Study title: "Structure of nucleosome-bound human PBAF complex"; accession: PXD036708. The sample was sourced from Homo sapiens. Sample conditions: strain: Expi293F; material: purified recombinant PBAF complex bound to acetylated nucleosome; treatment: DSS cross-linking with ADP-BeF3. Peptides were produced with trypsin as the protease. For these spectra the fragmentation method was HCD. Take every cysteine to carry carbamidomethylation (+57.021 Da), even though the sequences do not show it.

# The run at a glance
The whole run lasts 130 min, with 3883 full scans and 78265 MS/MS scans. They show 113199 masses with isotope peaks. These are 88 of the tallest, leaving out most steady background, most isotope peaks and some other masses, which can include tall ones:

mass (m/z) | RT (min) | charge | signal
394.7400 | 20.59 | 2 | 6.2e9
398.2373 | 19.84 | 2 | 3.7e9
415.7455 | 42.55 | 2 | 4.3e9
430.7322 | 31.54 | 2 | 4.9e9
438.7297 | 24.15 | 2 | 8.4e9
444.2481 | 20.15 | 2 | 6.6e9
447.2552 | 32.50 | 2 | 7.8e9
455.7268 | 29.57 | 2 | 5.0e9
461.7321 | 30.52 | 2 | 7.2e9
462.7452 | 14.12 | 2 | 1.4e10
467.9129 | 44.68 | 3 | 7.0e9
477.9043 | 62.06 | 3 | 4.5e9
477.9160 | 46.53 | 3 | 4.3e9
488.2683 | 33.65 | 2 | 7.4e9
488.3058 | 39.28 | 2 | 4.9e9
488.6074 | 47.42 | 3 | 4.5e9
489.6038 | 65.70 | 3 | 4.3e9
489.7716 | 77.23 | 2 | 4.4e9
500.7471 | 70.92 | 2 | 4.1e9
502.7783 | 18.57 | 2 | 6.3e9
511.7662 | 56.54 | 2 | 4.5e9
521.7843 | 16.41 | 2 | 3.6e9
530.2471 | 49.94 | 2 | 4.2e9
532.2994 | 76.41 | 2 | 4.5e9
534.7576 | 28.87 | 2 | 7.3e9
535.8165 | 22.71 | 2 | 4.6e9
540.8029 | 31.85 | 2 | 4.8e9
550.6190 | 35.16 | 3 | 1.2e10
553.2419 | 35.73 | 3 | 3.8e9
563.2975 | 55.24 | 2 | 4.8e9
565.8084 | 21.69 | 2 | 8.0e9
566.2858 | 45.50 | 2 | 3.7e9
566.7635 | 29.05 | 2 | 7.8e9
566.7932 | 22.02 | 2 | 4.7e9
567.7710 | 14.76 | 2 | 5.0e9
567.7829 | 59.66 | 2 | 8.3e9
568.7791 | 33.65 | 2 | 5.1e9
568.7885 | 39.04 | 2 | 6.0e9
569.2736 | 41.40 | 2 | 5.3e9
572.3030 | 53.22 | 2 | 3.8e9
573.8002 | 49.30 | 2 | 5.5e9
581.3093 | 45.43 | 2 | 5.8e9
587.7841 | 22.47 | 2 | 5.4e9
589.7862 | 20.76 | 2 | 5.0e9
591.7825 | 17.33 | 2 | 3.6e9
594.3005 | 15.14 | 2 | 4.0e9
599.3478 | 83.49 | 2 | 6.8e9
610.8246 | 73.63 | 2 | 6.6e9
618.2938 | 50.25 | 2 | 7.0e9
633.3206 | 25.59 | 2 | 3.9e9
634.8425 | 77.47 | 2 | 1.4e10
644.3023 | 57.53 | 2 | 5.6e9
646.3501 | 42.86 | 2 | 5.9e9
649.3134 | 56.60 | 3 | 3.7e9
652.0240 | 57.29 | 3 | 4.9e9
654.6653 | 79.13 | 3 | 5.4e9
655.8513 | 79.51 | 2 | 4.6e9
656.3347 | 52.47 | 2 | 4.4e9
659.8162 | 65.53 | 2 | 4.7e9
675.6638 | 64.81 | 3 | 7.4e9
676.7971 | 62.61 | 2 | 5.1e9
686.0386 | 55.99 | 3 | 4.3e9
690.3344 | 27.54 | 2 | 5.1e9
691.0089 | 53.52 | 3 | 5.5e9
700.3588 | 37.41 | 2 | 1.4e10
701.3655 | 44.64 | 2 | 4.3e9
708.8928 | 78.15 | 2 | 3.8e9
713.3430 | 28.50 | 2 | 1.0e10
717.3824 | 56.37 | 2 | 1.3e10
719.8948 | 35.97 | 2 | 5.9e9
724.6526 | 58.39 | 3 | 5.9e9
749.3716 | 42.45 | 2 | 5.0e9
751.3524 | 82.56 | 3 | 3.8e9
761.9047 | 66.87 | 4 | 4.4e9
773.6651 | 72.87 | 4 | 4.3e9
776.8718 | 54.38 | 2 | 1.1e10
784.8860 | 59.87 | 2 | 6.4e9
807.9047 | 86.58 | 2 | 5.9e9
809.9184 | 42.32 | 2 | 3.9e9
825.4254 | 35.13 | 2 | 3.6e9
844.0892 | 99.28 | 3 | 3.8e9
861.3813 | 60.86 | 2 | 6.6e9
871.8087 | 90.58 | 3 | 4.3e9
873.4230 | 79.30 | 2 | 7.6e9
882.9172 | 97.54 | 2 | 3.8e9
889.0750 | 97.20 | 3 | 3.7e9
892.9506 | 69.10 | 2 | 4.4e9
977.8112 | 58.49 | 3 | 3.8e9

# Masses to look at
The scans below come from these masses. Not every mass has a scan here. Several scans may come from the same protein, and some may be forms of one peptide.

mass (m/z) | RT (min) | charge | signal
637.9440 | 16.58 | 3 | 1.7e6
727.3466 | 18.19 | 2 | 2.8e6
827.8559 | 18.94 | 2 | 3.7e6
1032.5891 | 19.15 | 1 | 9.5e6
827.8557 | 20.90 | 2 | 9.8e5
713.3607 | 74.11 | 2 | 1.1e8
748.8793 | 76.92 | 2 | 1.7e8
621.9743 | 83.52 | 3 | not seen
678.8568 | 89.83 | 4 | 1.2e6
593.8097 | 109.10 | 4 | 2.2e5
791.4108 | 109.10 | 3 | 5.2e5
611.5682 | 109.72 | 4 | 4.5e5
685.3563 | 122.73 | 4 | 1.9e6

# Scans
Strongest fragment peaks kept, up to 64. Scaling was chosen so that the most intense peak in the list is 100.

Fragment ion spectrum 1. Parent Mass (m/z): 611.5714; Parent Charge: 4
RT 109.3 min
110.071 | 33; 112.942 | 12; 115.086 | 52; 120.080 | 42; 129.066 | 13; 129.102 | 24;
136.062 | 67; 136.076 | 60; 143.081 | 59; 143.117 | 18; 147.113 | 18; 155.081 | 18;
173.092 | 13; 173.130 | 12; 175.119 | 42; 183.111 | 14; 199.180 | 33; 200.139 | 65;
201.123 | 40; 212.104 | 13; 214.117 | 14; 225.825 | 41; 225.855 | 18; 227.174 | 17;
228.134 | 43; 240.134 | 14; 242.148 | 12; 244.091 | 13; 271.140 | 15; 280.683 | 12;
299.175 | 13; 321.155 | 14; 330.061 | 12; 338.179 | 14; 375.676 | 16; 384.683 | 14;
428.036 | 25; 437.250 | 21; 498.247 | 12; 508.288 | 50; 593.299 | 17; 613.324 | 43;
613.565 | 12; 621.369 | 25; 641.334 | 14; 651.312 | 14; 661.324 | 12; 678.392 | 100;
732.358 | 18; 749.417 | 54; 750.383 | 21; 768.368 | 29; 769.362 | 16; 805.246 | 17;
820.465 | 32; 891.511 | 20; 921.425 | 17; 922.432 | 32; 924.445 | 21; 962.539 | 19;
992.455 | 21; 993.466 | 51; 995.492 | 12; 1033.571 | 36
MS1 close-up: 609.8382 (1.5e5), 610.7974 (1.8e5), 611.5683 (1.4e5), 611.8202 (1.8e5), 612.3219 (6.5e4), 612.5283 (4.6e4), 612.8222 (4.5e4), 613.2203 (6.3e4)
Assigned peaks:
175.12,y1 +R
338.18,y2 +Y
437.25,y3 +V
508.29,y4 +A
621.37,y5 +L
678.39,y6 +G
749.42,y7 +A
820.47,y8 +A
891.51,y9 +A
962.54,y10 +A
1033.57,y11 +A
143.08,b2 +AA
214.12,b3 +A
271.14,b4 +G
768.37,b11
924.45,b13 +VG
995.49,b14 +A
321.16,y2-17
115.09,a2
129.07,int AG
155.08,int GP
173.09,int TA
212.10,int GGP
228.13,int AVG
242.15,int GIA
136.08,immonium Y
Proposed peptide: AAAGGGGPGTAVGATGSGIAAAAAGLAVYR
Probability: 99%

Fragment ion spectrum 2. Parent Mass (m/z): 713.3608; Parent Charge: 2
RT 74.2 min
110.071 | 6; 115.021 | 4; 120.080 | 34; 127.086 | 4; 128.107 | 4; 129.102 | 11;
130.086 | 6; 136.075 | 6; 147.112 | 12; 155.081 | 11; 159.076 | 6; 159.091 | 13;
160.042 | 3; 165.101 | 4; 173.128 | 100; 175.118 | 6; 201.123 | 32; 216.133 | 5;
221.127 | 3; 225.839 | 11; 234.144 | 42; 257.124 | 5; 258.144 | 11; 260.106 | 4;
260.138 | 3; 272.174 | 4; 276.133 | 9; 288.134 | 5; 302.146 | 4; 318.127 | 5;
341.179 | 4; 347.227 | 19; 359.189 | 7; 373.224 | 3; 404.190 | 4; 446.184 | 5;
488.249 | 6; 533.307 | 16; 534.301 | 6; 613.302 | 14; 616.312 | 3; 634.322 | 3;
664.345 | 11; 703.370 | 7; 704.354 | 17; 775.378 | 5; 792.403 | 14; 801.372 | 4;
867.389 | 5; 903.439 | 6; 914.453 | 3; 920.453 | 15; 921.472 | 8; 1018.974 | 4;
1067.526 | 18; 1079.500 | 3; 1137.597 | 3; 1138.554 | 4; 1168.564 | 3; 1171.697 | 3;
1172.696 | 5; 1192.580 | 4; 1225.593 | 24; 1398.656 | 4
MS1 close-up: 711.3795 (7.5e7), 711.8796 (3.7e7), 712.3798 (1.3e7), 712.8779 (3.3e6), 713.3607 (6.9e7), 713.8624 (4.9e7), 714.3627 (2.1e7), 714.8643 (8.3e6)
Assigned peaks:
147.11,y1 +K
234.14,y2 +S
347.23,y3 +I
533.31,y4 +W
664.35,y5 +M
792.40,y6 +Q
920.45,y7 +Q
1067.53,y8 +F
1168.56,y9 +T
1225.59,y10 +G
613.30,y10(2+)
201.12,b2 +SL
258.14,b3 +G
359.19,b4 +T
634.32,b6 +FQ
1079.50,b9 +QMW
1192.58,b10 +I
129.10,y1-18
130.09,y1-17
216.13,y2-18
775.38,y6-17
903.44,y7-17
341.18,b4-18
488.25,b5-18
616.31,b6-18
173.13,a2
704.35,p-18(2+)
159.08,int GT
257.12,int QQ
260.11,int QM
276.13,int FQ
318.13,int MW
404.19,int FQQ
446.18,int QMW
120.08,immonium F
159.09,immonium W
Proposed peptide: SLGTFQQMWISK
Probability: 99%

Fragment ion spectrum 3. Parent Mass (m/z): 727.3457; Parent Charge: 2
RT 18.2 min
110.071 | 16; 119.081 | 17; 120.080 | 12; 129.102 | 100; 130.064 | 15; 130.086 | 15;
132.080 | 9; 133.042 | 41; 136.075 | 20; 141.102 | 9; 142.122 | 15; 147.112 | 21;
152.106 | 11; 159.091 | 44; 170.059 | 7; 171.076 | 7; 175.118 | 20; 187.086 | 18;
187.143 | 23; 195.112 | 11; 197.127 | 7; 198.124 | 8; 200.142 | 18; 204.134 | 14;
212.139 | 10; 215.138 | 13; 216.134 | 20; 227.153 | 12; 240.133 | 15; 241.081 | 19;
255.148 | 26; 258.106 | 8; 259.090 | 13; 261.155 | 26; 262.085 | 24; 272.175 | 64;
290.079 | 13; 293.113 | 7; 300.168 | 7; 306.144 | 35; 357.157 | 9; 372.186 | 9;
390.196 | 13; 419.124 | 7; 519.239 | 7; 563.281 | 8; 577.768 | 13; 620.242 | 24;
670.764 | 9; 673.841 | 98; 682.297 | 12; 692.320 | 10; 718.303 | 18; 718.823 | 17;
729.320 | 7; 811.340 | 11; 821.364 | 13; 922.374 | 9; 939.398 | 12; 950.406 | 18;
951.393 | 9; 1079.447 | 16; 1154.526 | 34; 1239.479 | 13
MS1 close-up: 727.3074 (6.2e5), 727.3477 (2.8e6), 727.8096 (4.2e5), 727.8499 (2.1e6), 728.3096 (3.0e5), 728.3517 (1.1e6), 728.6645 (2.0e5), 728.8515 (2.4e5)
Assigned peaks:
147.11,y1 +K
204.13,y2 +G
261.16,y3 +G
390.20,y4 +E
519.24,y5 +E
682.30,y6 +Y
811.34,y7 +E
939.40,y8 +Q
1154.53,y10 +SK
577.77,y10(2+)
300.17,b2 +WI
129.10,y1-18
130.09,y1-17
372.19,y4-18
922.37,y8-17
272.18,a2
136.08,immonium Y
159.09,immonium W
Proposed peptide: WISKQEYEEGGK
Probability: 99%

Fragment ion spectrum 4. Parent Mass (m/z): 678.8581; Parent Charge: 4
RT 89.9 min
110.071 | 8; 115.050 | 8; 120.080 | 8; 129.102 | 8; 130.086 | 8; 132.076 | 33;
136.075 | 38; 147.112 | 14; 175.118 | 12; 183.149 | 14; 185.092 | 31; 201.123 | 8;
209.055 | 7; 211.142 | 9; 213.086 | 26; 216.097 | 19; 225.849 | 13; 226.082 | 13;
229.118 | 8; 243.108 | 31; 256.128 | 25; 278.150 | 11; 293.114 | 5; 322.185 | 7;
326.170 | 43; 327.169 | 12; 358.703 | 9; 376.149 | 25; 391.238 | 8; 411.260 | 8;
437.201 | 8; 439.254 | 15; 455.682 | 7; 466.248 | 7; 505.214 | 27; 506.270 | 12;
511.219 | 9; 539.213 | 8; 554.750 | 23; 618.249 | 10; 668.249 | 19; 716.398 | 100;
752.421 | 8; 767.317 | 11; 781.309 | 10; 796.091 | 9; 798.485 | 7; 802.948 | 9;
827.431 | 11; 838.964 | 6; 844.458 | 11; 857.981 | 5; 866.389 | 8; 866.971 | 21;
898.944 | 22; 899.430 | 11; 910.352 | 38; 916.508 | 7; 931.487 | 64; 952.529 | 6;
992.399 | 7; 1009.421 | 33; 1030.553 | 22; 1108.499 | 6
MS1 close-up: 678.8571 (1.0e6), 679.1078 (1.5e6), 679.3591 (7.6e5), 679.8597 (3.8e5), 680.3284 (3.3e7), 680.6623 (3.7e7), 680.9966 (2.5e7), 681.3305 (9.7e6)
Assigned peaks:
175.12,y1 +R
752.42,y16(2+)
802.95,y17(2+) +T
866.97,y19(2+) +GA
916.51,y20(2+) +V
796.09,y28(3+)
185.09,b2 +(+42.01)-AA
256.13,b3 +A
327.17,b4 +A
136.08,immonium Y
Proposed peptide: (+42.01)-AAAAGGGGPGTAVGATGSGIAAAAAGLAVYRR
Probability: 90%

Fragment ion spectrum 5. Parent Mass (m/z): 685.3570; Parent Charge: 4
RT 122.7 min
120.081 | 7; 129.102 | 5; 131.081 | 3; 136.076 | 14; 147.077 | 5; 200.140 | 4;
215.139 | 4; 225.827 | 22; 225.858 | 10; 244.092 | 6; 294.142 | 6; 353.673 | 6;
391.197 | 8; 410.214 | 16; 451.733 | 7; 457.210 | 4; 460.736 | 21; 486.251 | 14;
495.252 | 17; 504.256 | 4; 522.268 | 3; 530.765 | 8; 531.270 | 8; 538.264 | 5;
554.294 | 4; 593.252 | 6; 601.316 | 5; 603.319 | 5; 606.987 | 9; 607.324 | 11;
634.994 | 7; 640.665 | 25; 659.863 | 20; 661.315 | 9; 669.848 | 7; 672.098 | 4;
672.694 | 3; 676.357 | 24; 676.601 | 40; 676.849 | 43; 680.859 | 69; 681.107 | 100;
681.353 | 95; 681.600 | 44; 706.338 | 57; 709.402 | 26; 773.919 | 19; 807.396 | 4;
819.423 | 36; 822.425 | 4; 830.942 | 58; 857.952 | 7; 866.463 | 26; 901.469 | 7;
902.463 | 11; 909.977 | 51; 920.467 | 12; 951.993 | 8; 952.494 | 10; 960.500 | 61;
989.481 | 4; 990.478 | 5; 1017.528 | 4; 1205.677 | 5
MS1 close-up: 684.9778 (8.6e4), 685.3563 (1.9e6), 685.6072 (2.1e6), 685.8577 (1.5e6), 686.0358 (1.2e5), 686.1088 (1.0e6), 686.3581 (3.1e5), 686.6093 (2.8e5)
Assigned peaks:
603.32,y10(2+)
659.86,y11(2+) +I
709.40,y12(2+) +V
773.92,y13(2+) +E
830.94,y14(2+) +N
554.29,y14(3+)
866.46,y15(2+) +A
909.98,y16(2+) +S
606.99,y16(3+)
960.50,y17(2+) +T
640.67,y17(3+)
593.25,b5
706.34,b6 +L
353.67,b6(2+)
819.42,b7 +L
410.21,b7(2+)
920.47,b8 +T
460.74,b8(2+)
504.26,b9(2+) +S
661.32,b12(2+) +ANE
129.10,y1-18
822.43,y14-17(2+)
857.95,y15-17(2+)
901.47,y16-17(2+)
951.99,y17-17(2+)
902.46,b8-18
451.73,b8-18(2+)
989.48,b9-18
990.48,b9-17
495.25,b9-18(2+)
530.77,b10-18(2+)
680.86,p-18(4+)
681.11,p-17(4+)
215.14,int LT
244.09,int NE
486.25,int EIKD
136.08,immonium Y
531.27,b10-18(2+) iso1
607.32,y16(3+) iso1
681.35,p-17(4+) iso1
681.60,p-17(4+) iso2
952.49,y17-17(2+) iso1
Proposed peptide: DGKYELLTSANEVIVEEIKDLMTK
Probability: 90%

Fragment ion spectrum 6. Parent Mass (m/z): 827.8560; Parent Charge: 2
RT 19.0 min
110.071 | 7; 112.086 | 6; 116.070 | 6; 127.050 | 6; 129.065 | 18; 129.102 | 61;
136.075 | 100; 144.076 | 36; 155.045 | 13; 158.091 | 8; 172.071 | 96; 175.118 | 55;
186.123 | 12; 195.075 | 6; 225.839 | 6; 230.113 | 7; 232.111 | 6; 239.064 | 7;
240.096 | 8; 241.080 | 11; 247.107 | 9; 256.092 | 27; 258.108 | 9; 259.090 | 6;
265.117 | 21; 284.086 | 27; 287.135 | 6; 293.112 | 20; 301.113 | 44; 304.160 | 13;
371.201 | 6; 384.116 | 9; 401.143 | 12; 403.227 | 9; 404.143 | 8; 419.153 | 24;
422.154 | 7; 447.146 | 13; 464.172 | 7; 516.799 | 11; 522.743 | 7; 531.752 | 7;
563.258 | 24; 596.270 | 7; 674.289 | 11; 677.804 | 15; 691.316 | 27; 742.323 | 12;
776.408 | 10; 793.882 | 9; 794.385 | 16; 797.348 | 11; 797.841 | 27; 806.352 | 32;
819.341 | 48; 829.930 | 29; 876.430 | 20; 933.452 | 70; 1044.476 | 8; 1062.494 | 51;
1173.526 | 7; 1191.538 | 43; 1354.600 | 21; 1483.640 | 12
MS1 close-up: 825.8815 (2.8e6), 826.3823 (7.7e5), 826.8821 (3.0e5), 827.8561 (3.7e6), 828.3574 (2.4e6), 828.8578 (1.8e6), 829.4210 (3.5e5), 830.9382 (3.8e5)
Assigned peaks:
175.12,y1 +R
304.16,y2 +E
403.23,y3 +V
563.26,y4 +C
691.32,y5 +Q
876.43,y7 +GK
933.45,y8 +G
1062.49,y9 +E
531.75,y9(2+)
1191.54,y10 +E
596.27,y10(2+)
1354.60,y11 +Y
677.80,y11(2+)
1483.64,y12 +E
742.32,y12(2+)
172.07,b1 +(+43.01)-Q
301.11,b2 +E
464.17,b3 +Y
158.09,y1-17
287.14,y2-17
674.29,y5-17
1044.48,y9-18
522.74,y9-18(2+)
1173.53,y10-18
284.09,b2-17
447.15,b3-17
144.08,a1
819.34,p-17(2+)
186.12,int GK
241.08,int EE-18
259.09,int EE
265.12,int EY-28
293.11,int EY
371.20,int GGKQ
404.14,int EYE-18
422.15,int EYE
112.09,immonium R-17
136.08,immonium Y
Proposed peptide: (+43.01)-QEYEEGGKQCVER
Probability: 80%

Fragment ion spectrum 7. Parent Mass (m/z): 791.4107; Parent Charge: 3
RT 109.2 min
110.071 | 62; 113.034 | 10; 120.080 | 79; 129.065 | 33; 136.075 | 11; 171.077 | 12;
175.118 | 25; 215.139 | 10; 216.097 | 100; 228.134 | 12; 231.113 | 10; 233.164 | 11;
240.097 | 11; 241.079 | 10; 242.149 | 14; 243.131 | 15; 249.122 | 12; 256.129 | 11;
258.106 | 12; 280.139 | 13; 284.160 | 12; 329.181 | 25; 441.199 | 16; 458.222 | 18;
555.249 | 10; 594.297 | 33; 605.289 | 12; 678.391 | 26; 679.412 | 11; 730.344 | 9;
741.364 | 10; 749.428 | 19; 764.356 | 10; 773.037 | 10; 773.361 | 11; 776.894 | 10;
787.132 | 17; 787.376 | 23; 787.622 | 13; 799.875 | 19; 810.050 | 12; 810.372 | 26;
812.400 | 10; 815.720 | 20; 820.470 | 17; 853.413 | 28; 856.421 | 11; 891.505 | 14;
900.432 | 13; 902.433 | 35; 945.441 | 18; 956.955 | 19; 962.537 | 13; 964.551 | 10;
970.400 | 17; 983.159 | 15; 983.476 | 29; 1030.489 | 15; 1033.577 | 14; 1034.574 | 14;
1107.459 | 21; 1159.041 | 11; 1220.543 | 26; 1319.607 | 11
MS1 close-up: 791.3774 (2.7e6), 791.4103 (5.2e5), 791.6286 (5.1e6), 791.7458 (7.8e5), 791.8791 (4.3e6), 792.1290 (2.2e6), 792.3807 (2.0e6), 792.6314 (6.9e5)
Against scan 1, this peptide measures about 71.05 Da lighter. Shared peaks include that scan's y1, y6, y7, y8, y9, y10 and y11. Shifted by that mass: scan 1's b13 to 853.41 (b12 here).
Assigned peaks:
175.12,y1 +R
678.39,y6
749.43,y7 +A
820.47,y8 +A
891.51,y9 +A
962.54,y10 +A
1033.58,y11 +A
853.41,b12
136.08,immonium Y
1034.57,y11 iso1
Proposed peptide: AAGGGGPGTAVGATGSGIAAAAAGLAVYR
Probability: 90%

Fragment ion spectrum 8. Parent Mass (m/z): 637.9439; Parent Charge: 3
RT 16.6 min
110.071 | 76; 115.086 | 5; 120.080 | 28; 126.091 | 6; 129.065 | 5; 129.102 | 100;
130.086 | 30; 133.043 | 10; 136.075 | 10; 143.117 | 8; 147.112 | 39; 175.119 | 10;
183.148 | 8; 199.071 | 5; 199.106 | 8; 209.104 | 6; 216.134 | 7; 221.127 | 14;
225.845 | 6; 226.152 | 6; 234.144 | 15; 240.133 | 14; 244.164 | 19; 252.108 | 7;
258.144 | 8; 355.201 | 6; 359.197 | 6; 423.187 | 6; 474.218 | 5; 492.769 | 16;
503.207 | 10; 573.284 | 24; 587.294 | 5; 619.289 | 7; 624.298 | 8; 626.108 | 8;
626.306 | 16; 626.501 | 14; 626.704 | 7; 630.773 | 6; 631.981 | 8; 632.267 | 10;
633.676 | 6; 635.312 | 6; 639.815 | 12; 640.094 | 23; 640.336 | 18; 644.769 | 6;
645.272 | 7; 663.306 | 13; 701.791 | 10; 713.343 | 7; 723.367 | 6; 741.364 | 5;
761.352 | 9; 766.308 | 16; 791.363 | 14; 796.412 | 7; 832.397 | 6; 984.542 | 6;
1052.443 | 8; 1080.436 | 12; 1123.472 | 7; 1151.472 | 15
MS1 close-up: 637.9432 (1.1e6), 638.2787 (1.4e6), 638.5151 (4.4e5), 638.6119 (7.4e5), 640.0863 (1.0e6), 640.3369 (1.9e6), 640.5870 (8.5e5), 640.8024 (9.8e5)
Assigned peaks:
147.11,y1 +K
234.14,y2 +S
624.30,y5 +NEF
761.35,y6 +H
832.40,y7 +A
503.21,y12(3+)
663.31,b5
791.36,b6 +Q
1080.44,b8 +CE
1151.47,b9 +A
644.77,b10(2+) +H
701.79,b11(2+) +N
766.31,b12(2+) +E
129.10,y1-18
130.09,y1-17
216.13,y2-18
221.13,a2
635.31,a5
1052.44,a8
1123.47,a9
632.27,p-17(3+)
110.07,immonium H
120.08,immonium F
133.04,immonium C(cam)
645.27,b10(2+) iso1
Proposed peptide: TFREEQCEAHNEFSK
Probability: 99%

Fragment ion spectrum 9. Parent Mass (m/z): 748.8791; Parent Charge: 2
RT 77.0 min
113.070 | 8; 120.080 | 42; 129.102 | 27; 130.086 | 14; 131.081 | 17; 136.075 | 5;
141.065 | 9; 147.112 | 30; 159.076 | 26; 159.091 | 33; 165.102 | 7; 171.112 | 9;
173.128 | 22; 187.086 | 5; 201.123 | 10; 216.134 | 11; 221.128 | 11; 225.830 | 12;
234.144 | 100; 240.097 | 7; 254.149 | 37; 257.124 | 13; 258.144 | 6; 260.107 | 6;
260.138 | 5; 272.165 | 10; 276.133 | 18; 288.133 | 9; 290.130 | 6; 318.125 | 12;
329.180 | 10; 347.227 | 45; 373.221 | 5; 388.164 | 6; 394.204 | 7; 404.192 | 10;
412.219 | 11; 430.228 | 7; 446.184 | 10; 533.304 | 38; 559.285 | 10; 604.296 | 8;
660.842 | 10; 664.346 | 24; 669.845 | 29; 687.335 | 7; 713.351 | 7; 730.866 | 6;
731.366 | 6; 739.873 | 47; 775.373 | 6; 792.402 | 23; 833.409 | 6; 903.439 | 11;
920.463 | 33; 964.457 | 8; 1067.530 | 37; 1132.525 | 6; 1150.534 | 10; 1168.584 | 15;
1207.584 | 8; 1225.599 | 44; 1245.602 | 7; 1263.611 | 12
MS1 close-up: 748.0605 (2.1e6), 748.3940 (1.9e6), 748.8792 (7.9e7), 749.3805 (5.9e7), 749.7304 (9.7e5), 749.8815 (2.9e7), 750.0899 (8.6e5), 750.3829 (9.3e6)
Relative to scan 2, this peptide measures about 71.04 Da heavier. The peaks in common include that scan's y3, y4, y5, y6, y7, y8, y9 and y10. Moved by the same mass: scan 2's b3 to 329.18 (b4 here), b4 to 430.23 (b5 here), b9 to 1150.53 (b10 here), b10 to 1263.61 (b11 here).
Assigned peaks:
147.11,y1 +K
234.14,y2 +S
347.23,y3 +I
533.30,y4 +W
664.35,y5 +M
792.40,y6 +Q
920.46,y7 +Q
1067.53,y8 +F
1168.58,y9 +T
1225.60,y10 +G
669.85,y11(2+) +L
713.35,y12(2+) +S
159.08,b2 +AS
329.18,b4 +LG
430.23,b5 +T
833.41,b8 +FQQ
964.46,b9 +M
1150.53,b10 +W
1263.61,b11 +I
129.10,y1-18
130.09,y1-17
216.13,y2-18
775.37,y6-17
903.44,y7-17
1207.58,y10-18
604.30,y10-18(2+)
660.84,y11-18(2+)
141.07,b2-18
254.15,b3-18
412.22,b5-18
559.29,b6-18
687.34,b7-18
1132.53,b10-18
1245.60,b11-18
131.08,a2
739.87,p-18(2+)
171.11,int LG
173.13,int SL-28
201.12,int SL
257.12,int QQ
258.14,int SLG
260.11,int QM
276.13,int FQ
290.13,int MW-28
318.13,int MW
388.16,int QQM
404.19,int FQQ
446.18,int QMW
120.08,immonium F
159.09,immonium W
Proposed peptide: ASLGTFQQMWISK
Probability: 99%

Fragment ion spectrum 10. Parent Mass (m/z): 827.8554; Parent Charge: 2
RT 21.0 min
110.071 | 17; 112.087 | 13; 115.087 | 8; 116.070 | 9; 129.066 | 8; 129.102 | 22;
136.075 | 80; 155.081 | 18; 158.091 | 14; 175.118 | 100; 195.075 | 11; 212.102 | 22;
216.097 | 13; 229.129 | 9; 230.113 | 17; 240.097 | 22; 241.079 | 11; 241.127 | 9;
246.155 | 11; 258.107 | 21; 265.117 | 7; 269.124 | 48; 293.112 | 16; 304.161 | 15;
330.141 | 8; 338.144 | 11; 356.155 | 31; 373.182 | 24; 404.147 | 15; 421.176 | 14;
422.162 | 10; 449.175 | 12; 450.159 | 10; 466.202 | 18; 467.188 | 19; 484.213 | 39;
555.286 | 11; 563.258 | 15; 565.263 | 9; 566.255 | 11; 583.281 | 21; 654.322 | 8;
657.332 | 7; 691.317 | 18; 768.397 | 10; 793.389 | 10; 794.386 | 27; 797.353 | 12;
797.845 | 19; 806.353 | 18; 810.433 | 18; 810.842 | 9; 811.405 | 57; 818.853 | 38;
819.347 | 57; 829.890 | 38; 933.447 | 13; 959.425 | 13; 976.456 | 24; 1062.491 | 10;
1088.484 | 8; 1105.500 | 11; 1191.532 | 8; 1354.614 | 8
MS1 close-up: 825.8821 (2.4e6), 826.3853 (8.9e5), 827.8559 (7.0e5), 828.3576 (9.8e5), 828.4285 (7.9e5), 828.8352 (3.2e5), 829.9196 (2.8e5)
Assigned peaks:
175.12,y1 +R
304.16,y2 +E
563.26,y4 +CV
691.32,y5 +Q
976.46,y8 +GGK(+43.01)
1105.50,y9 +E
258.11,b2 +QE
158.09,y1-17
959.43,y8-17
1088.48,y9-17
240.10,b2-18
241.08,b2-17
404.15,b3-17
230.11,a2
818.85,p-18(2+)
819.35,p-17(2+)
112.09,immonium R-17
136.08,immonium Y
Proposed peptide: QEYEEGGK(+43.01)QCVER
Probability: 85%

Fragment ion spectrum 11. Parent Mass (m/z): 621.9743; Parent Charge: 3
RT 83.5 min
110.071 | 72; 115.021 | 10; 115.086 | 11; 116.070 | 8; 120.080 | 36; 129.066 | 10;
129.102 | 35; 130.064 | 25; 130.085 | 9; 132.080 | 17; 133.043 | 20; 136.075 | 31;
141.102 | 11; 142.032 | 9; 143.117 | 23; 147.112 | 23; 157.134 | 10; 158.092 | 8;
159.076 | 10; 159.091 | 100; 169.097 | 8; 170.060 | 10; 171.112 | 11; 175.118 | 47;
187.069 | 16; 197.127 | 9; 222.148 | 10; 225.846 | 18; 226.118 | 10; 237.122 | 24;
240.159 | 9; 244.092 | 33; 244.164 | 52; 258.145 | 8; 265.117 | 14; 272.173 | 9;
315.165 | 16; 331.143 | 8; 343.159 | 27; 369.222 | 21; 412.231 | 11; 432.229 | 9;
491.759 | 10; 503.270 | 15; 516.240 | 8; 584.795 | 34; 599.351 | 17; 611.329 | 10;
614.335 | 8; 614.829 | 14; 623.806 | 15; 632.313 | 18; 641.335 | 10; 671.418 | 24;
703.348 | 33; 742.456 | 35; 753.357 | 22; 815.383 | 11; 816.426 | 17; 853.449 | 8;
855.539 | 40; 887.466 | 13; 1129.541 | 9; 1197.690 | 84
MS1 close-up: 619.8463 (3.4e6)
Assigned peaks: none made
Proposed peptide: not identified

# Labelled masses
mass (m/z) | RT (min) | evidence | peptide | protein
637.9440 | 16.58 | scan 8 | TFREEQCEAHNEFSK | ADAMTS1
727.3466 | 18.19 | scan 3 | WISKQEYEEGGK | ACTL6A (or a close relative)
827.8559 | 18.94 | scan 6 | (+43.01)-QEYEEGGKQCVER (uncertain) | ACTL6A (or a close relative), if the peptide is right
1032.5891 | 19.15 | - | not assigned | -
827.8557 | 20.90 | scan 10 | QEYEEGGK(+43.01)QCVER | ACTL6A (or a close relative)
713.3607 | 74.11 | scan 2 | SLGTFQQMWISK | ACTL6A (or a close relative)
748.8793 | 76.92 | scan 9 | ASLGTFQQMWISK | ACTL6A (or a close relative)
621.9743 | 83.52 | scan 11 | not assigned | -
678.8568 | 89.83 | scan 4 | (+42.01)-AAAAGGGGPGTAVGATGSGIAAAAAGLAVYRR | SMARCC1
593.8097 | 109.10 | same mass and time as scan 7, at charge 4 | AAGGGGPGTAVGATGSGIAAAAAGLAVYR | SMARCC1
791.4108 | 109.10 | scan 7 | AAGGGGPGTAVGATGSGIAAAAAGLAVYR | SMARCC1
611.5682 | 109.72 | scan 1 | AAAGGGGPGTAVGATGSGIAAAAAGLAVYR | SMARCC1
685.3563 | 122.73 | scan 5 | DGKYELLTSANEVIVEEIKDLMTK | GTF2H3

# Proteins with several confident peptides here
- Scans 1, 4 and 7: 3 peptides of SWI/SNF complex subunit SMARCC1 (SMARCC1, Q92922). These scans cover residues 2-33 of its 1105 residues.
- Scans 2, 3, 9 and 10: 4 peptides of Actin-like protein 6A (ACTL6A, O96019). These scans cover residues 401-426 of its 429 residues. Each could also come from a close relative. Scan 6 may belong here too.